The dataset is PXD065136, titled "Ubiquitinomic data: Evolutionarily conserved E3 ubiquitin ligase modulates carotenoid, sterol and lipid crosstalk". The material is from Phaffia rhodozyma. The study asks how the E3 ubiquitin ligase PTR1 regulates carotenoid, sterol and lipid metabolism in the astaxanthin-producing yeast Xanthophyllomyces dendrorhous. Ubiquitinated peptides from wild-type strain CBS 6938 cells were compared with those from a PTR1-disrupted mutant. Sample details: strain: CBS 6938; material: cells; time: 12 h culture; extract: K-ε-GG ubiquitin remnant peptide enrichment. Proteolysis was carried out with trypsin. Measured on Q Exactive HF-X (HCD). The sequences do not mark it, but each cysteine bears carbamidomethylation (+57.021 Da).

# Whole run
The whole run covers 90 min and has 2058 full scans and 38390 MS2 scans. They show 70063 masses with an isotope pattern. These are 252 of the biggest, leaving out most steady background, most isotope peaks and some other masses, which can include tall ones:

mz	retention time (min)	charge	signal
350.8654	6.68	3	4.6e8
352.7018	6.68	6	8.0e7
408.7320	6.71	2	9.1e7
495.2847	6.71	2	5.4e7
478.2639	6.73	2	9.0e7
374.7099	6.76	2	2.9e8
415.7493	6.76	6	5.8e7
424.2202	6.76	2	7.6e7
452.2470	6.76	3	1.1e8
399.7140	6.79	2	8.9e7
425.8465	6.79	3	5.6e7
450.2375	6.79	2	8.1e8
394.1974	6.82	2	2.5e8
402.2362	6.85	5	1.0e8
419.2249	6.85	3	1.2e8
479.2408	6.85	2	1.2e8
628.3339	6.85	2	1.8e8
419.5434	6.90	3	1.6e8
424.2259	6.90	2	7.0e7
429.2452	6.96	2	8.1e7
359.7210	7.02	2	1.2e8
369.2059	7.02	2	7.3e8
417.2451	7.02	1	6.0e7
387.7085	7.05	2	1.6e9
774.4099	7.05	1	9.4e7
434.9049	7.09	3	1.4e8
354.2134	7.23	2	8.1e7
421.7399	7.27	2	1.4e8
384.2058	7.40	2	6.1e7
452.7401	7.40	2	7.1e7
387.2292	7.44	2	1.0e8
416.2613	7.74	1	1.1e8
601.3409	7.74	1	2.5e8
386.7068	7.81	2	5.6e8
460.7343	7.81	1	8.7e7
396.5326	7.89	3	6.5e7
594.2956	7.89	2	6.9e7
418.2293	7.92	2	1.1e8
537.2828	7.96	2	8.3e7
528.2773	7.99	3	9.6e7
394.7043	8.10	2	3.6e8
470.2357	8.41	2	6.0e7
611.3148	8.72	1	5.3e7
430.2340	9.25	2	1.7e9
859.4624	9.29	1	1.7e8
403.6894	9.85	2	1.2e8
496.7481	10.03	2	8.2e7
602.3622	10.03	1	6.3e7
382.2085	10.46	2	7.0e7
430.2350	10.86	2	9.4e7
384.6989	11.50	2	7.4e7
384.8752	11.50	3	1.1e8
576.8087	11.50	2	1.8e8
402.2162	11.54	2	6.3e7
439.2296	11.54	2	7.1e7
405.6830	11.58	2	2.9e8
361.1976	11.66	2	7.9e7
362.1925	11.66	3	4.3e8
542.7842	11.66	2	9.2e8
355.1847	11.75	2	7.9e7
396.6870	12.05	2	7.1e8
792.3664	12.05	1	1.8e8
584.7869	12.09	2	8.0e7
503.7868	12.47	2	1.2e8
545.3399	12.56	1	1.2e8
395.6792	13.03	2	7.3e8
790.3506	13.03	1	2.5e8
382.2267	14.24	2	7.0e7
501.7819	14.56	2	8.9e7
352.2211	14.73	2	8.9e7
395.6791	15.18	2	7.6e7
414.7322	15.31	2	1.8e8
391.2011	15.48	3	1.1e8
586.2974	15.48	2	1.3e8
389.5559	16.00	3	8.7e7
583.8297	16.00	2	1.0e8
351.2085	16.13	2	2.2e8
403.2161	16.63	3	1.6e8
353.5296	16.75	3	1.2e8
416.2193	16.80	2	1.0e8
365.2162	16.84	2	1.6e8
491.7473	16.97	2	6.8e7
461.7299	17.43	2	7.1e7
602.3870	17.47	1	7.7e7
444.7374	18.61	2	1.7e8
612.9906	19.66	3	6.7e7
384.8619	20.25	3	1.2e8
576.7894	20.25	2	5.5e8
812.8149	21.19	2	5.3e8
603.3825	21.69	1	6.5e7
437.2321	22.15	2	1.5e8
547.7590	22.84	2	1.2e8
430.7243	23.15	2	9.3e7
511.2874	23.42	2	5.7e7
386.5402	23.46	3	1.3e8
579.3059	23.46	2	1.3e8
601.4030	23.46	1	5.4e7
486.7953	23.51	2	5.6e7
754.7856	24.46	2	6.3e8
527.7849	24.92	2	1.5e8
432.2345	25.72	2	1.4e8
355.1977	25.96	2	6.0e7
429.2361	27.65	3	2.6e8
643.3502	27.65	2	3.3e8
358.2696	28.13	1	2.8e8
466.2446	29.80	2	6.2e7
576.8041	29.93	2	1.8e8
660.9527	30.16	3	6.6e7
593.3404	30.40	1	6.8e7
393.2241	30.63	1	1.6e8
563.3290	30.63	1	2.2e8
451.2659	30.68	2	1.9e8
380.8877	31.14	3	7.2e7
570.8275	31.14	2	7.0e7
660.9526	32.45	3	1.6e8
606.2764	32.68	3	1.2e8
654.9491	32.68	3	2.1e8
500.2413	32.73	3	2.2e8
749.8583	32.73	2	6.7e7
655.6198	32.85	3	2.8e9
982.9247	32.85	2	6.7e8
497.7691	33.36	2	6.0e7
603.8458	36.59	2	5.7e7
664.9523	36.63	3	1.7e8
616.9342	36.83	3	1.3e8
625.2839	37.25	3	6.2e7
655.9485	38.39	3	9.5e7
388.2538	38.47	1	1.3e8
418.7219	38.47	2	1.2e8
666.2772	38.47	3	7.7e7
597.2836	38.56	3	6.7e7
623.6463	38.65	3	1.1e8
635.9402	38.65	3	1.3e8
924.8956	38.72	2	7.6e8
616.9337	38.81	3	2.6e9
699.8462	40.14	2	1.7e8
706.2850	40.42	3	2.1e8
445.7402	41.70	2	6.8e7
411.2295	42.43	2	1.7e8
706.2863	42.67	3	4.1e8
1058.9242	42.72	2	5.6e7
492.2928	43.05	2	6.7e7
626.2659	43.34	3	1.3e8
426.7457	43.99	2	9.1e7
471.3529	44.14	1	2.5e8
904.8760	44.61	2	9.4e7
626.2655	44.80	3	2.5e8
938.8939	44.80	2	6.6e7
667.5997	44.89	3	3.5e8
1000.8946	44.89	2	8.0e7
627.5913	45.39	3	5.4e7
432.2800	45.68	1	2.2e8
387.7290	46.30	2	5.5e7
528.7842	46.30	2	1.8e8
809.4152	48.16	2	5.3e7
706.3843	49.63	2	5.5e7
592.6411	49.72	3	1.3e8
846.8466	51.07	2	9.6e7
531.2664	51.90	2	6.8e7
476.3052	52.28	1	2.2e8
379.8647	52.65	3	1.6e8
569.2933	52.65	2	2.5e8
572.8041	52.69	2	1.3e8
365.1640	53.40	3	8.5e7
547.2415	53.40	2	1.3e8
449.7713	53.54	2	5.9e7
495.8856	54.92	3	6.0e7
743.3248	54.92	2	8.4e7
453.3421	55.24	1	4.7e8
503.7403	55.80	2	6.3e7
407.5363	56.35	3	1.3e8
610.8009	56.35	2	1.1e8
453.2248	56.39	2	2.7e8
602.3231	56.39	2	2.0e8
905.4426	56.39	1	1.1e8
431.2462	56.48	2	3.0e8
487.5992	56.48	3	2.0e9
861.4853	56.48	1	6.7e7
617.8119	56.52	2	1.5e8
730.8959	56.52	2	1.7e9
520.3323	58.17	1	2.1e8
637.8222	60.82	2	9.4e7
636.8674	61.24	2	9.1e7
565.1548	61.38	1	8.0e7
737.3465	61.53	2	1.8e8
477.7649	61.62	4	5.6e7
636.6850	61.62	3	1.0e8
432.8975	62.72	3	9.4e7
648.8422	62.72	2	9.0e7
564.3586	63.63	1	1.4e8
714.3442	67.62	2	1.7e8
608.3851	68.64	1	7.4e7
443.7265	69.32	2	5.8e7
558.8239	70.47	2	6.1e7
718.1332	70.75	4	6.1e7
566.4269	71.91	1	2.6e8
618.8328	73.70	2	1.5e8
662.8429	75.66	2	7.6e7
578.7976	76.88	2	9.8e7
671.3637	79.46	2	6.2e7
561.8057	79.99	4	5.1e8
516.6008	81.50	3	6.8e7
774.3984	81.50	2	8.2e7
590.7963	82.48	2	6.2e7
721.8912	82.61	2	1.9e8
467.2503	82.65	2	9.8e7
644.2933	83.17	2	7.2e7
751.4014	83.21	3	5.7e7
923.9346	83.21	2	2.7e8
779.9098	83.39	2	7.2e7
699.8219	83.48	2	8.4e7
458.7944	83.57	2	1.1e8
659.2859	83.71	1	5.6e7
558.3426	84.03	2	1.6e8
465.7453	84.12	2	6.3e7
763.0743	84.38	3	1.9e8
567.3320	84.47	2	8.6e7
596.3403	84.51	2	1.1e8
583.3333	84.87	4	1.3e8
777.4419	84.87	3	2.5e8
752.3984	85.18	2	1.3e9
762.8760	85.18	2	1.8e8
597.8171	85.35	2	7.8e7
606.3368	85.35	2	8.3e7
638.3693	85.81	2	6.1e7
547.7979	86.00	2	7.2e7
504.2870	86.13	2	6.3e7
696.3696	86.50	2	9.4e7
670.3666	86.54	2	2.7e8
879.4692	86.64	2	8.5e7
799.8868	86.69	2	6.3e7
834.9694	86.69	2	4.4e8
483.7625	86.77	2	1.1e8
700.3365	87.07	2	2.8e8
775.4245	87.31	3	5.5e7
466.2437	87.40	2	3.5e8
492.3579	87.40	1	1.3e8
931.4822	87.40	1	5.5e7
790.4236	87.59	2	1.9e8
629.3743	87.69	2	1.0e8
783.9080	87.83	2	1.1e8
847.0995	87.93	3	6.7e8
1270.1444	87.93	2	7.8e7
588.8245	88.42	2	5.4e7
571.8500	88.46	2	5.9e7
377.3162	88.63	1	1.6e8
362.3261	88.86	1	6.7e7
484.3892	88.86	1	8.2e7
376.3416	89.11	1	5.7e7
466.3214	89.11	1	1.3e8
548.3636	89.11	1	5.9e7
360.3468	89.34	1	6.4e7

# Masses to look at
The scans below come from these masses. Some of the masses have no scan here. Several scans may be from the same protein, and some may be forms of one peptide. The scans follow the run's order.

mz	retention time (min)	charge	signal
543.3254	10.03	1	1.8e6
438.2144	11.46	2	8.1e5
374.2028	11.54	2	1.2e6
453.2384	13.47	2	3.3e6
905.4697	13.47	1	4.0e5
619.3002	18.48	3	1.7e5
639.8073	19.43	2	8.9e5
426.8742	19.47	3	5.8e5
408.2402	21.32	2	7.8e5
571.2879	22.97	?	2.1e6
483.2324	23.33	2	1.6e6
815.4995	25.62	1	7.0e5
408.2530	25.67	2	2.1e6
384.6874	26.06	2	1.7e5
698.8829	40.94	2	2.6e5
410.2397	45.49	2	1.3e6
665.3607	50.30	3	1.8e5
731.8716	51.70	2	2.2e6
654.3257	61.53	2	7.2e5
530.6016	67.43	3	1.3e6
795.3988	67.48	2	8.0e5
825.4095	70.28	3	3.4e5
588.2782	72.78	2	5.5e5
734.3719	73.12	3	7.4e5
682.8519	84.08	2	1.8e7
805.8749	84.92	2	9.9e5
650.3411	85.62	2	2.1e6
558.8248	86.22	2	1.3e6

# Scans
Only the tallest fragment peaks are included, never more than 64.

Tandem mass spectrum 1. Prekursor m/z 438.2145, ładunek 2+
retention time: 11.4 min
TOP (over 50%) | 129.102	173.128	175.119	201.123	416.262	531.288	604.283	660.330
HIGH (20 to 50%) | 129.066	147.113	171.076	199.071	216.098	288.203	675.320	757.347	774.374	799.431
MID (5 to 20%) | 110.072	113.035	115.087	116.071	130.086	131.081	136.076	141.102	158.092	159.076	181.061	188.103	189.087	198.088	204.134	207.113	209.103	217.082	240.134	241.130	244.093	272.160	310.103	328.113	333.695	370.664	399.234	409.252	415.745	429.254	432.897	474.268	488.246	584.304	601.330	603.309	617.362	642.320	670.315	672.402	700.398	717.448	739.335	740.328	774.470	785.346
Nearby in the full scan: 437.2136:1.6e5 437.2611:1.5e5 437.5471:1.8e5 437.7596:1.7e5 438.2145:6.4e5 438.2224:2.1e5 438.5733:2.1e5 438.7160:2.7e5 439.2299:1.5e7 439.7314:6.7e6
Identified fragments:
ion	m/z
y1+ +R	175.119
y2+ +L	288.203
y3+ +Q	416.262
y4+ +D	531.288
y5+ +E	660.330
y6+ +N	774.374
b2+ +TN	216.098
y1-NH3+	158.092
y3-NH3+	399.234
y5-H2O+	642.320
y6-NH3+	757.347
b2-H2O+	198.088
b2-NH3+	199.071
b3-NH3+	328.113
a2+	188.103
NE internal	244.093
Matches:
1. TNEDQLR, probability 0.99

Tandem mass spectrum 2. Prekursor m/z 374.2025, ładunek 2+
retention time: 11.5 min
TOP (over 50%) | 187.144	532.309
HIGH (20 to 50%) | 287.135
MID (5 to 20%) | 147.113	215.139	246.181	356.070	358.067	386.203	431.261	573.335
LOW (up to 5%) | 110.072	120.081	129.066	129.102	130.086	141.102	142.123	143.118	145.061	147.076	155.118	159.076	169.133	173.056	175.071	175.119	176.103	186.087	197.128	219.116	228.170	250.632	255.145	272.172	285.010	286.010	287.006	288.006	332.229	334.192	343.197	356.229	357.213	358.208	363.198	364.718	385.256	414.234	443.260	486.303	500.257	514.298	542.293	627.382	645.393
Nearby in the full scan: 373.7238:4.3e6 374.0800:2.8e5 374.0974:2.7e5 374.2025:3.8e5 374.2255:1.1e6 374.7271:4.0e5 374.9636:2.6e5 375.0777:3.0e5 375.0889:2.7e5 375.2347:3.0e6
Identified fragments:
ion	m/z
y1+ +R	175.119
y2+ +P	272.172
y3+ +I	385.256
y4+ +T	486.303
y5+ +S	573.335
b2+ +SS	175.071
y2-NH3+	255.145
a2+	147.076
Matches:
1. SSSTIPR, probability 0.70
2. SSSTLPR, probability 0.15
I/L variants: identical fragment masses.

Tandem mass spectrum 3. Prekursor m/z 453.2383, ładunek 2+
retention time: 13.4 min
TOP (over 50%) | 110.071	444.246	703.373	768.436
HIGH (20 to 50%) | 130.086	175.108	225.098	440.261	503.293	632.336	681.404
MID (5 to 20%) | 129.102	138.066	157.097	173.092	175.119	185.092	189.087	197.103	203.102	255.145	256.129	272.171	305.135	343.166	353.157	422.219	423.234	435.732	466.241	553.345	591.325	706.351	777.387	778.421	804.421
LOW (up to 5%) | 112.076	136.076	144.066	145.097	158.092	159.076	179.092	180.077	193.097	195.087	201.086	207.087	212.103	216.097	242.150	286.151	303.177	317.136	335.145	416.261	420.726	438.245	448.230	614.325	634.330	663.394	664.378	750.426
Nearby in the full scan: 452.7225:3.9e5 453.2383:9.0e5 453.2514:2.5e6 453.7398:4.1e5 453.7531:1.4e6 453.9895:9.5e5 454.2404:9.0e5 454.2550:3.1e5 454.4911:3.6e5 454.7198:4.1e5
Identified fragments:
ion	m/z
y1+ +R	175.119
y2+ +Q	303.177
y3+ +L	416.261
y4+ +S	503.293
y5+ +E	632.336
y6+ +A	703.373
y7+ +T	804.421
b2+ +TT	203.102
y1-NH3+	158.092
y2-NH3+	286.151
y5-H2O+	614.325
b2-H2O+	185.092
b3-H2O+	256.129
a2+	175.108
Matches:
1. TTAESLQR, probability 0.99
Likely also present: HSQLPAPR (2+, m/z 453.25): b2+ 225.098, y2+ 272.171, b3+ 353.157, y4+ 440.261, b4+ 466.241, y5+ 553.345, b6+ 634.330, y6+ 681.404, y7+ 768.436

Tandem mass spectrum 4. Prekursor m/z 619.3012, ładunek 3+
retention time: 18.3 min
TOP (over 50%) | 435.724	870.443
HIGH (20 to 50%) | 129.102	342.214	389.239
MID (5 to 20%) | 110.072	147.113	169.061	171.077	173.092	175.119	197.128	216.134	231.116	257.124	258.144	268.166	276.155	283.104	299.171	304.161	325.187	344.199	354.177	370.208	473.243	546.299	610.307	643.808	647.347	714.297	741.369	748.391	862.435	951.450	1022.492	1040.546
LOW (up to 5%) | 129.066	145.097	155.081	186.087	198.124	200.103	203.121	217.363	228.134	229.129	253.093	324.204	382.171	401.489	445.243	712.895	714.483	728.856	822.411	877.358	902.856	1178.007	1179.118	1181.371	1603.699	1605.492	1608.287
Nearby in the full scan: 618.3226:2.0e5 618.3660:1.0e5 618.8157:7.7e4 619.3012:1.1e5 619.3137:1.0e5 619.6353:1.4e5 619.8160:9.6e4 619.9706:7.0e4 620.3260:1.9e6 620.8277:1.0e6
Identified fragments:
ion	m/z
y1+ +R	175.119
y2+ +E	304.161
y3+ +K[+114.0429]	546.299
y4+ +T	647.347
y5+ +T	748.391
y6+ +N	862.435
y10++	643.808
y12++ +GI	728.856
b7++	354.177
y7-H2O++	473.243
b2-H2O+	169.061
b3-H2O+	283.104
b4-H2O+	382.171
imm H	110.072
Matches:
1. EGNVGIHDATNTTK[+114.0429]ER, probability 0.99

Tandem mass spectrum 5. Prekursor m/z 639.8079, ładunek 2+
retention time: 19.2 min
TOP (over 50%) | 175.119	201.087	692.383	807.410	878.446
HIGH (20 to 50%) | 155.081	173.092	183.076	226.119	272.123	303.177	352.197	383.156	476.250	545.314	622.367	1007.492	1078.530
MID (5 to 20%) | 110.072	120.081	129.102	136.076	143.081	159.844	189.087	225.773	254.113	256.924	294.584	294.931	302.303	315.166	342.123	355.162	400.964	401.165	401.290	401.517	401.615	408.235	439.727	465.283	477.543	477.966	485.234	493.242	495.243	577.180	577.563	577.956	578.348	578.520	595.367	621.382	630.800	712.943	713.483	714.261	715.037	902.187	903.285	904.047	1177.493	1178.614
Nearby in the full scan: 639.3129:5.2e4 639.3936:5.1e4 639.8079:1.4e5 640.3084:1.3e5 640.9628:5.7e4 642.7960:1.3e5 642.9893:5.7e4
Identified fragments:
ion	m/z
y1+ +R	175.119
y2+ +Q	303.177
y3+ +K[+114.0429]	545.314
y4+ +F	692.383
y5+ +D	807.410
y6+ +A	878.446
y6++	439.727
y7+ +E	1007.492
y8+ +A	1078.530
b2+ +EA	201.087
b3+ +A	272.123
b4+ +E	401.165
y7-H2O++	495.243
b2-H2O+	183.076
b3-H2O+	254.113
b4-H2O+	383.156
a2+	173.092
parent-H2O++	630.800
AA internal	143.081
imm F	120.081
Matches:
1. EAAEADFK[+114.0429]QR, probability 0.99

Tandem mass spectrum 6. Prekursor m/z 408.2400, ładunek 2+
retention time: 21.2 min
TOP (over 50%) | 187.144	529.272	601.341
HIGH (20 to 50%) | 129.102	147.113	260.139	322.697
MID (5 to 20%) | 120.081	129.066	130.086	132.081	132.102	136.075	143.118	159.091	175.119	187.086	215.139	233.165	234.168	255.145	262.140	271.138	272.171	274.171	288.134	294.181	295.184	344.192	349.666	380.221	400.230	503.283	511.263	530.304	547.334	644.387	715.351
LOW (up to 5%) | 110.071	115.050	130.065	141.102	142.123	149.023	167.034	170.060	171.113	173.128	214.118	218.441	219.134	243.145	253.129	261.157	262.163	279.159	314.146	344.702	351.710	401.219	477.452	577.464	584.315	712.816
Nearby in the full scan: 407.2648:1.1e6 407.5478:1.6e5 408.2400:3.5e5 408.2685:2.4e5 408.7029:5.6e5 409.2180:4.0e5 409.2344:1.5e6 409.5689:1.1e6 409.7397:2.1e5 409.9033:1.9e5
Identified fragments:
ion	m/z
y1+ +R	175.119
y4+ +NQI	530.304
y5+ +A	601.341
b2+ +TI	215.139
y5-NH3+	584.315
a2+	187.144
ANQ internal	314.146
Matches:
1. TIANQIR, probability 0.25

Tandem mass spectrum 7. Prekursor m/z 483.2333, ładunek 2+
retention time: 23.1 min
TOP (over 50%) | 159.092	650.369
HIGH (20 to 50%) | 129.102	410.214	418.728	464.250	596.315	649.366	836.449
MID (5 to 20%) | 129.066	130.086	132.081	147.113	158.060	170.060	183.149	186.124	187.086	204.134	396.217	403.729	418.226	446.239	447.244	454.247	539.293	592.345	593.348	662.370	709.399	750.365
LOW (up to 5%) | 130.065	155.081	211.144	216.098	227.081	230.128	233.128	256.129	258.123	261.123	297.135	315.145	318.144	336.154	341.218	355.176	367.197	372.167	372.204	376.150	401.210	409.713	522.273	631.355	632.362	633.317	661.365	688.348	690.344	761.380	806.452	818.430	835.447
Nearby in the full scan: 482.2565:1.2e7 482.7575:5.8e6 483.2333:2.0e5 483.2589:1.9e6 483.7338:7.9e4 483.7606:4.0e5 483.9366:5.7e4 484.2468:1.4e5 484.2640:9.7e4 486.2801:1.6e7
Identified fragments: no ion series assigned
Matches: unidentified
A peptide near this m/z would explain some peaks: GAWGKPYGK (2+, m/z 482.26): b2+ 129.066, y1+ 147.113, y2+ 204.134, b3+ 315.145, y3+ 367.197, b4+ 372.167, y4+ 464.250, y5+ 592.345, y6+ 649.366, y7+ 835.447

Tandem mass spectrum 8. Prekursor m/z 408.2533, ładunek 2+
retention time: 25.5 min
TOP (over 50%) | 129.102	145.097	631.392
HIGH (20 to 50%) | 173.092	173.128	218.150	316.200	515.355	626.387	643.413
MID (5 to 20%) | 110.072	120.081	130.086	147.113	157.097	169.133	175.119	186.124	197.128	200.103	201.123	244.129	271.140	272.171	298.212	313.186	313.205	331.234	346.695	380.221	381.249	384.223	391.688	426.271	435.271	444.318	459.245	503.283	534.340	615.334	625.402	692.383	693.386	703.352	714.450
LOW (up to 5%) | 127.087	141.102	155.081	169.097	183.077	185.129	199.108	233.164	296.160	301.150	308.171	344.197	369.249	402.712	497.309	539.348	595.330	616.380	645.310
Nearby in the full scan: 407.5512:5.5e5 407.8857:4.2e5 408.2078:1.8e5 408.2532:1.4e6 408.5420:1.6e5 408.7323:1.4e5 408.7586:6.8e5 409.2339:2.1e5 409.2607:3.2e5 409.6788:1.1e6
Identified fragments:
ion	m/z
y1+ +K	147.113
y2+ +A	218.150
y3+ +L	331.234
y4+ +L	444.318
y5+ +A	515.355
y6+ +Q	643.413
y7+ +A	714.450
b2+ +TA	173.092
b3+ +Q	301.150
y1-H2O+	129.102
y1-NH3+	130.086
y2-NH3+	201.123
y6-NH3+	626.387
b2-H2O+	155.081
a2+	145.097
AQA internal	271.140
ALL internal	298.212
QAL internal	313.186
ALLA internal	369.249
AQAL internal	384.223
QALL internal	426.271
Matches:
1. TAQALLAK, probability 0.99

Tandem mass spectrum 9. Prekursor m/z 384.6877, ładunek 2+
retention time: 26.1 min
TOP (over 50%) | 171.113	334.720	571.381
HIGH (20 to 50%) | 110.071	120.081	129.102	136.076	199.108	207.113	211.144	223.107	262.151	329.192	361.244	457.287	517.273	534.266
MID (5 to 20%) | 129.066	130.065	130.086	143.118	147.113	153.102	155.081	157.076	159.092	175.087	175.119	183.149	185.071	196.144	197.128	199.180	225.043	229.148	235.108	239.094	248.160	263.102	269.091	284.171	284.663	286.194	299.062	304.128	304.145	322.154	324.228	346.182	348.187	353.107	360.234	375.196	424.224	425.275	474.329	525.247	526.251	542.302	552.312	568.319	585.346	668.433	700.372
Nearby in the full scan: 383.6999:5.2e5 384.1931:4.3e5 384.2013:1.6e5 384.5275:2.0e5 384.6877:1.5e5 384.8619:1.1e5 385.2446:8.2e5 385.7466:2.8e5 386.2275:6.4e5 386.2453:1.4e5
Identified fragments:
ion	m/z
y1+ +K	147.113
y4+ +GGS	348.187
y5+ +W	534.266
b2+ +AY	235.108
y1-H2O+	129.102
y1-NH3+	130.086
a2+	207.113
imm Y	136.076
imm W	159.092
Matches:
1. AYWGGSK, probability 0.90
Likely also present: TPPIITK (2+, m/z 385.24): b2+ 199.108, y2+ 248.160, y3+ 361.244, y4+ 474.329, y5+ 571.381, y6+ 668.433

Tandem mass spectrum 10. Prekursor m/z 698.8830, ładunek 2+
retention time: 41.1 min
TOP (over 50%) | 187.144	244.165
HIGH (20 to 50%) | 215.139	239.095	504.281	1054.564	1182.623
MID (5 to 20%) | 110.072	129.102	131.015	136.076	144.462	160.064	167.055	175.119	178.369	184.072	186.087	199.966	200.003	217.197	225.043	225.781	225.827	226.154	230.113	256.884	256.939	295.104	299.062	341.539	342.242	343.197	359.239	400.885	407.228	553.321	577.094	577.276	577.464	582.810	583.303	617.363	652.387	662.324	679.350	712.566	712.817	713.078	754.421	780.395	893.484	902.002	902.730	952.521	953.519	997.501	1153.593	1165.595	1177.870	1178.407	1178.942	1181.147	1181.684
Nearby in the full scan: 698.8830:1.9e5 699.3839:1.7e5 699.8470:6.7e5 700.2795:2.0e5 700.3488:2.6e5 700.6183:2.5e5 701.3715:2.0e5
Identified fragments:
ion	m/z
y2+ +PK	244.165
y3+ +Y	407.228
y4+ +P	504.281
y5+ +L	617.363
y6+ +H	754.421
y8+ +AQ	953.519
y9+ +T	1054.564
y10+ +Q	1182.623
b2+ +TI	215.139
b3+ +Q	343.197
b7+	780.395
b8+ +L	893.484
b10+ +PY	1153.593
y1-H2O+	129.102
y2-H2O+	226.154
y10-NH3+	1165.595
y10-H2O++	582.810
y10-NH3++	583.303
a2+	187.144
QT internal	230.113
imm H	110.072
imm Y	136.076
Matches:
1. TIQTAQHLPYPK, probability 0.99

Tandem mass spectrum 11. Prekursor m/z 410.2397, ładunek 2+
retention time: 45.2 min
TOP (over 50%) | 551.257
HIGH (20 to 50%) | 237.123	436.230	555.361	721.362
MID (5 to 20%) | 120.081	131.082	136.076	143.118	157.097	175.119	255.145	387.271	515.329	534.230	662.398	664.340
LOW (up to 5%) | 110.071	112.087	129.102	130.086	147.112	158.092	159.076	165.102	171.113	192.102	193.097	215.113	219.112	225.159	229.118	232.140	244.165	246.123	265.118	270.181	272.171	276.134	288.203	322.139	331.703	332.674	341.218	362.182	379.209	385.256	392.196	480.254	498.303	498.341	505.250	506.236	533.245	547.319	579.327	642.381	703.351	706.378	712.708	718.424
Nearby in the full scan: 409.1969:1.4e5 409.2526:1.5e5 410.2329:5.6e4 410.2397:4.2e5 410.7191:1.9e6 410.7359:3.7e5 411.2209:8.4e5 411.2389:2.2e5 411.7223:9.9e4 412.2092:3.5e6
Identified fragments:
ion	m/z
y1+ +R	175.119
y2+ +P	272.171
y3+ +I	385.256
y4+ +I	498.341
y5+ +G	555.361
y6+ +Y	718.424
b2+ +TY	265.118
b3+ +G	322.139
y1-NH3+	158.092
y2-NH3+	255.145
a2+	237.123
imm R-NH3	112.087
imm Y	136.076
Matches:
1. TYGIIPR, probability 0.99

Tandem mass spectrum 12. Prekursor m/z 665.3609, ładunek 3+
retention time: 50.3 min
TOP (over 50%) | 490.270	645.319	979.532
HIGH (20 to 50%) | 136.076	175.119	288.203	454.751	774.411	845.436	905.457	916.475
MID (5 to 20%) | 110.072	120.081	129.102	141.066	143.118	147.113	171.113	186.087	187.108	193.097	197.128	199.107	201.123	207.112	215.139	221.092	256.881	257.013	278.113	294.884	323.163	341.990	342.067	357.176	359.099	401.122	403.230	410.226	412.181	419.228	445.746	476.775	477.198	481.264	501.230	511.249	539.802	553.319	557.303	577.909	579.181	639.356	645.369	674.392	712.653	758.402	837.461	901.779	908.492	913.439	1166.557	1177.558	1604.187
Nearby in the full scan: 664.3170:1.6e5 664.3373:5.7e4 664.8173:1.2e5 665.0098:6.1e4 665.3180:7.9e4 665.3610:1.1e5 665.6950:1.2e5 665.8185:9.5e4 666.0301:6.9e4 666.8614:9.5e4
Identified fragments:
ion	m/z
y1+ +K	147.113
y4+ +GQS	419.228
y6+ +PE	645.319
y6++	323.163
y7+ +L	758.402
y8+ +S	845.436
y9+ +A	916.475
b6+	639.356
b8+ +PT	837.461
b9+ +A	908.492
b9++	454.751
b10+ +A	979.532
b10++	490.270
b11++ +V	539.802
y1-H2O+	129.102
b8-H2O++	410.226
b9-H2O++	445.746
b10-H2O++	481.264
VA-CO internal	143.118
VA internal	171.113
GQ internal	186.087
PV internal	197.128
PT internal	199.107
SL internal	201.123
PEGQ internal	412.181
Matches:
1. TNRPVAPTAAVASLPEGQSK, probability 0.99

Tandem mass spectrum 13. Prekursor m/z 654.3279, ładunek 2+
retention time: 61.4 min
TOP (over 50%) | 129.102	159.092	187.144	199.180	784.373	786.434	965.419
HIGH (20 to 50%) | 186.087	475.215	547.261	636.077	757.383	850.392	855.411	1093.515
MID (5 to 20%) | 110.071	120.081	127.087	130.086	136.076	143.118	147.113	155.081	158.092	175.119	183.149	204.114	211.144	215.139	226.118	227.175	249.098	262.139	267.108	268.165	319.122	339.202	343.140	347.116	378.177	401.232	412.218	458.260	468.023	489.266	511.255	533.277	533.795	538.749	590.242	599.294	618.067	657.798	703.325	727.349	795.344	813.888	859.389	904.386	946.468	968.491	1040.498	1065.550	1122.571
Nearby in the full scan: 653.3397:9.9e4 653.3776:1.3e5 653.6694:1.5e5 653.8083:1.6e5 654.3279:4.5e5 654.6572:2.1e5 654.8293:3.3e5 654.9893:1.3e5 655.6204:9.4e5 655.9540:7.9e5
Identified fragments:
ion	m/z
y1+ +R	175.119
y4+ +YNF	599.294
y5+ +Q	727.349
y6+ +G	784.373
y7+ +A	855.411
y8+ +L	968.491
y9+ +P	1065.550
y9++	533.277
y10+ +G	1122.571
b2+ +NA	186.087
a2+	158.092
AGP internal	226.118
GPL internal	268.165
AGPL internal	339.202
imm F	120.081
imm Y	136.076
Matches:
1. NAGPLAGQYNFR, probability 0.99

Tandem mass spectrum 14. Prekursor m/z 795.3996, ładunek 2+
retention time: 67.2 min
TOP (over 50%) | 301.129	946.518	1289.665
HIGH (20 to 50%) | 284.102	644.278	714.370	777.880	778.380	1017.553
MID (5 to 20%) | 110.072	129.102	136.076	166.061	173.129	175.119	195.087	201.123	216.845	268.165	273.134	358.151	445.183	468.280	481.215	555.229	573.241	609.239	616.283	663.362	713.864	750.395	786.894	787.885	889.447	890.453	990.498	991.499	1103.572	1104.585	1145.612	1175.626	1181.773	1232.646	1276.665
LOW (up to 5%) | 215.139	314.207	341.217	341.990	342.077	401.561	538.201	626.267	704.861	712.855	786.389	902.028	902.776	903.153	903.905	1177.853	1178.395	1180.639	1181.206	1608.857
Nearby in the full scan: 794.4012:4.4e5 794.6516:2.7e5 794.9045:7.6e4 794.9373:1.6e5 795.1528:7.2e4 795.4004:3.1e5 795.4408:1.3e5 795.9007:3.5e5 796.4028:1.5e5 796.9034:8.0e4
Identified fragments:
ion	m/z
y1+ +R	175.119
y5+	663.362
y6+ +S	750.395
y8+ +PV	946.518
y9+ +A	1017.553
y10+ +Q	1145.612
y11+ +S	1232.646
y12+ +G	1289.665
y13++ +H	713.864
b2+ +YH	301.129
b3+ +G	358.151
b4+ +S	445.183
b5+ +Q	573.241
b6+ +A	644.278
y13-H2O++	704.861
b5-H2O+	555.229
b6-H2O+	626.267
a2+	273.134
a6+	616.283
parent-H2O++	786.389
HG internal	195.087
APV internal	268.165
imm H	110.072
imm Y	136.076
y13++ isotope	714.370
parent-H2O++ isotope	786.894
Matches:
1. YHGSQAPVSPLMFR, probability 0.99

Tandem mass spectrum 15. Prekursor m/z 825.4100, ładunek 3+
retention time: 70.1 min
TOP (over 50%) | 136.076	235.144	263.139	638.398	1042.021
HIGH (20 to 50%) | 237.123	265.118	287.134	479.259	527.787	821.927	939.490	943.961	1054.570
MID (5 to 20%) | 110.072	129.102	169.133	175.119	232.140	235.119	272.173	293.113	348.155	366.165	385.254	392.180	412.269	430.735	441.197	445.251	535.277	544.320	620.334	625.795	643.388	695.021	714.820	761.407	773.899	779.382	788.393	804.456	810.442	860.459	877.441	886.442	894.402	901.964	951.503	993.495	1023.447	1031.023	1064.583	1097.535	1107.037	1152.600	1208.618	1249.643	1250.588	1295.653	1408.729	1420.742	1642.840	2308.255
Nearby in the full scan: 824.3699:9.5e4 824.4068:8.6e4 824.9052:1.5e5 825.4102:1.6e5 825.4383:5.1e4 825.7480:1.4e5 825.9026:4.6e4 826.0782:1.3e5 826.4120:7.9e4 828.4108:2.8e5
Identified fragments:
ion	m/z
y1+ +R	175.119
y2+ +G	232.140
y4+ +NV	445.251
y5+ +V	544.320
y6+ +V	643.388
y9+ +YCK[+114.0429]	1208.618
y10+ +S	1295.653
y11+ +L	1408.729
y13+ +PH	1642.840
y13++	821.927
y14++ +E	886.442
y15++ +D	943.961
y16++ +V	993.495
y17++ +P	1042.021
y17+++	695.021
b2+ +VY	263.139
b3+ +E	392.180
y14-H2O++	877.441
y18-H2O++	1097.535
a2+	235.144
PH internal	235.119
YE-CO internal	265.118
YE internal	293.113
EPVD internal	441.197
imm H	110.072
imm Y	136.076
Matches:
1. VYEPVDEPHLSYCK[+114.0429]VVNVGR, probability 0.99

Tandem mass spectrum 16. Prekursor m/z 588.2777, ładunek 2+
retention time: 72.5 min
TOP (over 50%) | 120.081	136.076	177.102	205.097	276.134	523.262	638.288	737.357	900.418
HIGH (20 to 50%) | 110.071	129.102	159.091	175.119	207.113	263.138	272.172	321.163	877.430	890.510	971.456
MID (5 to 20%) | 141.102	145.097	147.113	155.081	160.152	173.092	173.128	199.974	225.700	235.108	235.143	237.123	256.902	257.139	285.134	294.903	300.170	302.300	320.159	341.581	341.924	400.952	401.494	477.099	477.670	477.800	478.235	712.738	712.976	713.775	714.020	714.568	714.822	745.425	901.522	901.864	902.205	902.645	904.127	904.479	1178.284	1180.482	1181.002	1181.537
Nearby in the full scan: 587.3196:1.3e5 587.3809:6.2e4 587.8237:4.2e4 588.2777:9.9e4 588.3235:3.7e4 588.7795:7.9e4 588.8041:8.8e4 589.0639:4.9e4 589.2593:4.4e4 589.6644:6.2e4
Identified fragments:
ion	m/z
y1+ +R	175.119
y4+ +FSN	523.262
y5+ +D	638.288
y6+ +V	737.357
y7+ +Y	900.418
y8+ +A	971.456
b2+ +GF	205.097
b3+ +A	276.134
a2+	177.102
AY-CO internal	207.113
AY internal	235.108
YV-CO internal	235.143
YV internal	263.138
imm F	120.081
imm Y	136.076
Matches:
1. GFAYVDFSNR, probability 0.99

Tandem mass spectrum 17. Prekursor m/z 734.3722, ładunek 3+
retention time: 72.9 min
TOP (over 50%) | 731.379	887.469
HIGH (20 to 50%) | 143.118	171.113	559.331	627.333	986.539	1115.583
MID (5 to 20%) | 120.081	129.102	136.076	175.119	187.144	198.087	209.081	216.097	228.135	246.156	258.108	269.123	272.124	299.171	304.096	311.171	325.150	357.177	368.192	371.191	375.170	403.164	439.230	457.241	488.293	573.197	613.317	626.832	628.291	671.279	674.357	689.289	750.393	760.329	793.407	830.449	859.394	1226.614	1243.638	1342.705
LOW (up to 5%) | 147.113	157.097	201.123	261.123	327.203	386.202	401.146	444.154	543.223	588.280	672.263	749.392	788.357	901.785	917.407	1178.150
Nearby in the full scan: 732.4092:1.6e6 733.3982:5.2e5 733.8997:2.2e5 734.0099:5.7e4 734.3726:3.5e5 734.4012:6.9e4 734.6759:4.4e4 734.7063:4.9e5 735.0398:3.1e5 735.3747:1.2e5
Identified fragments:
ion	m/z
y1+ +R	175.119
y2+ +A	246.156
y3+ +K[+114.0429]	488.293
y4+ +A	559.331
y5+ +D	674.357
y6+ +G	731.379
y7+ +V	830.449
y8+ +G	887.469
y9+ +V	986.539
y10+ +E	1115.583
y11+ +Q	1243.638
y12+ +V	1342.705
b2+ +AV	171.113
b3+ +Q	299.171
b4+ +S	386.202
b5+ +A	457.241
b6+ +M	588.280
b8+ +GD	760.329
b9+ +V	859.394
y11-NH3+	1226.614
y11-H2O++	613.317
b4-H2O+	368.192
b5-H2O+	439.230
a2+	143.118
VG-CO internal	129.102
VG internal	157.097
QS-H2O internal	198.087
QS internal	216.097
VQ internal	228.135
QE internal	258.108
GDV internal	272.124
MGD internal	304.096
VVQ internal	327.203
VQE internal	357.177
GDVV internal	371.191
MGDV internal	403.164
Matches:
1. AVQSAMGDVVQEVGVGDAK[+114.0429]AR, probability 0.99

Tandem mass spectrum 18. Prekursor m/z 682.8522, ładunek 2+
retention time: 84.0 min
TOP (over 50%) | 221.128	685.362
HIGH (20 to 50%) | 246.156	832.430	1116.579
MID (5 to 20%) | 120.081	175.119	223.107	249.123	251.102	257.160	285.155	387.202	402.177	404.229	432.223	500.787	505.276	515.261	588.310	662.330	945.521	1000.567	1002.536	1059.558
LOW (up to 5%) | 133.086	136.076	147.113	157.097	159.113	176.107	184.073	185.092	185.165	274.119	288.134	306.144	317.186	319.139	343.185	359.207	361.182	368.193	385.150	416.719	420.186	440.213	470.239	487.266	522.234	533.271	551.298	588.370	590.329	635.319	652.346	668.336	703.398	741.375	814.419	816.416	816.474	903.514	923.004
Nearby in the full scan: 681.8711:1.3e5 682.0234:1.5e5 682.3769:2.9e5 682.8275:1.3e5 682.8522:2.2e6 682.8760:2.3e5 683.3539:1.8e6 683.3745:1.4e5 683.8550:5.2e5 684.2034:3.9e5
Identified fragments:
ion	m/z
y1+ +R	175.119
y2+ +A	246.156
y3+ +D	361.182
y6+ +GGI	588.310
y7+ +P	685.362
y7++	343.185
y8+ +F	832.430
y8++	416.719
y9+ +L	945.521
y10+ +G	1002.536
y11+ +G	1059.558
y12+ +G	1116.579
b2+ +TF	249.123
b3+ +G	306.144
b5+ +GG	420.186
b6+ +L	533.271
y7-NH3+	668.336
y8-H2O+	814.419
b3-H2O+	288.134
b5-H2O+	402.177
b6-H2O+	515.261
b7-H2O+	662.330
a2+	221.128
a6+	505.276
GGGL internal	285.155
FGGG internal	319.139
PGGID internal	440.213
imm F	120.081
Matches:
1. TFGGGLFPGGIDAR, probability 0.99
Likely also present: SYLPSLDSGAILK (2+, m/z 682.38): y1+ 147.113, b2+ 251.102, y6+ 588.370, y7+ 703.398, y9+ 903.514, y10+ 1000.567

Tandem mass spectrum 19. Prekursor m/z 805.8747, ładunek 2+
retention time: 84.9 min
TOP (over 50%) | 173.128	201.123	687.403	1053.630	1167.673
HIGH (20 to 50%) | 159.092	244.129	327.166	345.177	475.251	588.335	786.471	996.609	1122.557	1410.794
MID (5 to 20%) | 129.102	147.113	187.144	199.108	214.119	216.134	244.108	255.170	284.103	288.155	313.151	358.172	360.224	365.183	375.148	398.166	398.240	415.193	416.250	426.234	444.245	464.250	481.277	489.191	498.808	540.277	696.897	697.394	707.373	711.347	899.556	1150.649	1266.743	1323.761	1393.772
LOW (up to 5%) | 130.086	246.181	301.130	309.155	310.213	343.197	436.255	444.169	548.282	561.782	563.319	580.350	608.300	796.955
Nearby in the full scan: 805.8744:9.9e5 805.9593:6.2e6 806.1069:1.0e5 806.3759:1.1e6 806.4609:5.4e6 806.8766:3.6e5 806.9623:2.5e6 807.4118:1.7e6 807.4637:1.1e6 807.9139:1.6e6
Identified fragments:
ion	m/z
y1+ +K	147.113
y4+ +NTW	548.282
y5+ +Y	711.347
y9+	1122.557
y9++	561.782
b3+ +MGW	375.148
b4+ +N	489.191
y1-H2O+	129.102
y1-NH3+	130.086
imm W	159.092
Matches:
1. MGWNPTNVYNTWK, probability 0.90
Likely also present: TVSGVNGPLVVLDNVK (2+, m/z 805.96): b2+ 201.123, y2+ 246.181, b3+ 288.155, b4+ 345.177, y3+ 360.224, b5+ 444.245, y4+ 475.251, y5+ 588.335, y6+ 687.403, y7+ 786.471, y8+ 899.556, y9+ 996.609, y10+ 1053.630, y11+ 1167.673, y12+ 1266.743, y13+ 1323.761, y14+ 1410.794

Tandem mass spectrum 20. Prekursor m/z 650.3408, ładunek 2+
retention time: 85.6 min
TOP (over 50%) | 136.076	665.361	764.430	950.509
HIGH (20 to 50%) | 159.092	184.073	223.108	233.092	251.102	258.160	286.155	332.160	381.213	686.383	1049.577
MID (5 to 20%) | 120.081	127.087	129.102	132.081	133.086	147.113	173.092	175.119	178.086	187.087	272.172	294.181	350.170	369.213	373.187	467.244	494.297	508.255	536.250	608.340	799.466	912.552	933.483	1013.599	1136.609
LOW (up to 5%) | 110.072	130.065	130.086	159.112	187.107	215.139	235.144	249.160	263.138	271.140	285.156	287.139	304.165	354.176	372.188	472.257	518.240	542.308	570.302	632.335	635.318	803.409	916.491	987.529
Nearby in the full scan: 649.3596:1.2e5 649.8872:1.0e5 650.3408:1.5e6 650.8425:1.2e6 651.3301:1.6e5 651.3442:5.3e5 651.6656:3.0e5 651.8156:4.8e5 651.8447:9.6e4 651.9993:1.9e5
Identified fragments:
ion	m/z
y1+ +K	147.113
y2+ +F	294.181
y3+ +S	381.213
y4+ +L	494.297
y5+ +N	608.340
y6+ +G	665.361
y7+ +V	764.430
y8+ +W	950.509
y9+ +V	1049.577
y10+ +S	1136.609
b2+ +YS	251.102
b3+ +V	350.170
b4+ +W	536.250
b5+ +V	635.318
y1-H2O+	129.102
y1-NH3+	130.086
y8-NH3+	933.483
y8-NH3++	467.244
b2-H2O+	233.092
b3-H2O+	332.160
b4-H2O+	518.240
a2+	223.108
a4+	508.255
SV-CO internal	159.112
SV internal	187.107
VW-CO internal	258.160
VGN internal	271.140
GNL internal	285.156
VW internal	286.155
GNLS internal	372.188
SVW internal	373.187
SVWV internal	472.257
imm F	120.081
imm Y	136.076
imm W	159.092
Matches:
1. YSVWVGNLSFK, probability 0.99
Likely also present: TAITLLPELTAR (2+, m/z 649.89): b2+ 173.092, y1+ 175.119, y6+ 686.383, y7+ 799.466, y8+ 912.552, y9+ 1013.599

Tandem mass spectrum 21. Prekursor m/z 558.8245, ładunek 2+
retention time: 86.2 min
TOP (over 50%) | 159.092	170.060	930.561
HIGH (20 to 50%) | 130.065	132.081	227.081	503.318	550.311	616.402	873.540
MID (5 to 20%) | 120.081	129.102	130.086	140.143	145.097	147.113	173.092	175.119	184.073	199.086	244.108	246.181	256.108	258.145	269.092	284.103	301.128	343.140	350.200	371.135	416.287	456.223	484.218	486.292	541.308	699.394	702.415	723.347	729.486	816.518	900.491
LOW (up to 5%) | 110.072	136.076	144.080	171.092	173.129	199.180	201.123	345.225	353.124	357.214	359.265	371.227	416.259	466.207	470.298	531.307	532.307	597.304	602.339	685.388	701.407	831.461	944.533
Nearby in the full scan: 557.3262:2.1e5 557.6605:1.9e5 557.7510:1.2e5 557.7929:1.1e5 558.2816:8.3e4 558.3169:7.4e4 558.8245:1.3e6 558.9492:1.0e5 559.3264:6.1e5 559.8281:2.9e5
Identified fragments:
ion	m/z
y1+ +K	147.113
y2+ +V	246.181
y3+ +L	359.265
y4+ +G	416.287
y5+ +S	503.318
y6+ +L	616.402
y7+ +L	729.486
y8+ +S	816.518
y9+ +G	873.540
y10+ +G	930.561
b2+ +WG	244.108
b3+ +G	301.128
y1-H2O+	129.102
y1-NH3+	130.086
y5-NH3+	486.292
parent-NH3++	550.311
SL-CO internal	173.129
SL internal	201.123
GSL internal	258.145
SGLV internal	357.214
GSLL internal	371.227
imm W	159.092
Matches:
1. WGGSLLSGLVK, probability 0.99

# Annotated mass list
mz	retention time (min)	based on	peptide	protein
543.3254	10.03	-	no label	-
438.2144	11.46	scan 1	TNEDQLR	Nuclear localization sequence binding protein (A0A0F7SP83)
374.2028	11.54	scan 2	SSSTIPR (I or L uncertain)	Maintenance of telomere capping protein 1, Mtc1 (A0A0F7SXR4)
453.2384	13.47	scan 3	TTAESLQR	Maintenance of telomere capping protein 1, Mtc1 (A0A0F7SXR4)
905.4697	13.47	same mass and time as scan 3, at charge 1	TTAESLQR	Maintenance of telomere capping protein 1, Mtc1 (A0A0F7SXR4)
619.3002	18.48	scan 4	EGNVGIHDATNTTK[+114.0429]ER	fructose-2,6-bisphosphate 2-phosphatase (A0A0F7SV45)
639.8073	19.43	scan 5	EAAEADFK[+114.0429]QR	fructose-2,6-bisphosphate 2-phosphatase (A0A0F7SV45)
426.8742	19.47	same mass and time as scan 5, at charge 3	EAAEADFK[+114.0429]QR	fructose-2,6-bisphosphate 2-phosphatase (A0A0F7SV45)
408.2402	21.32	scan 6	TIANQIR (only a guess)	Vacuolar sorting protein VPS33/slp1 (Sec1 family) (A0A0F7SHA6), if the peptide is right
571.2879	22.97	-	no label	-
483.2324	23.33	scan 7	no label	-
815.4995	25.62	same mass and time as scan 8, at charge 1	TAQALLAK	Nuclear localization sequence binding protein (A0A0F7SP83)
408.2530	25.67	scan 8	TAQALLAK	Nuclear localization sequence binding protein (A0A0F7SP83)
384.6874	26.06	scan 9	AYWGGSK	RNA-binding S4 domain (A0A0F7SNM0)
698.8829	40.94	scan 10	TIQTAQHLPYPK	fructose-2,6-bisphosphate 2-phosphatase (A0A0F7SV45)
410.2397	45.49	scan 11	TYGIIPR	Vacuolar sorting protein VPS33/slp1 (Sec1 family) (A0A0F7SHA6)
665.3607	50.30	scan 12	TNRPVAPTAAVASLPEGQSK	Nuclear localization sequence binding protein (A0A0F7SP83)
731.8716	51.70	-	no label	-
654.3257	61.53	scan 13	NAGPLAGQYNFR	RNA-binding S4 domain (A0A0F7SNM0)
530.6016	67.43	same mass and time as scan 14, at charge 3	YHGSQAPVSPLMFR	RNA-binding S4 domain (A0A0F7SNM0)
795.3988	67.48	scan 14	YHGSQAPVSPLMFR	RNA-binding S4 domain (A0A0F7SNM0)
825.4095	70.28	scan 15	VYEPVDEPHLSYCK[+114.0429]VVNVGR	fructose-2,6-bisphosphate 2-phosphatase (A0A0F7SV45)
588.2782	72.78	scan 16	GFAYVDFSNR	Nuclear localization sequence binding protein (A0A0F7SP83)
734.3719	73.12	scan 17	AVQSAMGDVVQEVGVGDAK[+114.0429]AR	Maintenance of telomere capping protein 1, Mtc1 (A0A0F7SXR4)
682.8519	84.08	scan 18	TFGGGLFPGGIDAR	RNA-binding S4 domain (A0A0F7SNM0)
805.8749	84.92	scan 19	MGWNPTNVYNTWK	RNA-binding S4 domain (A0A0F7SNM0)
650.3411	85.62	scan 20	YSVWVGNLSFK	Nuclear localization sequence binding protein (A0A0F7SP83)
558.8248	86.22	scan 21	WGGSLLSGLVK	Maintenance of telomere capping protein 1, Mtc1 (A0A0F7SXR4)

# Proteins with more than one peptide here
- Scans 1, 8, 12, 16 and 20: 5 peptides of Nuclear localization sequence binding protein (A0A0F7SP83, Phaffia rhodozyma). These scans cover residues 156-173, 246-255, 283-302 and 305-312 of its 606 residues.
- Scans 2, 3, 17 and 21: 4 peptides of Maintenance of telomere capping protein 1, Mtc1 (A0A0F7SXR4, Phaffia rhodozyma). These scans cover residues 88-94, 179-186, 191-211 and 222-232 of its 494 residues.
- Scans 4, 5, 10 and 15: 4 peptides of fructose-2,6-bisphosphate 2-phosphatase (A0A0F7SV45, Phaffia rhodozyma). These scans cover residues 230-245, 295-304, 311-330 and 415-426 of its 682 residues.
- Scans 9, 13, 14, 18 and 19: 5 peptides of RNA-binding S4 domain (A0A0F7SNM0, Phaffia rhodozyma). These scans cover residues 17-29, 31-42, 61-67, 125-138 and 446-459 of its 481 residues.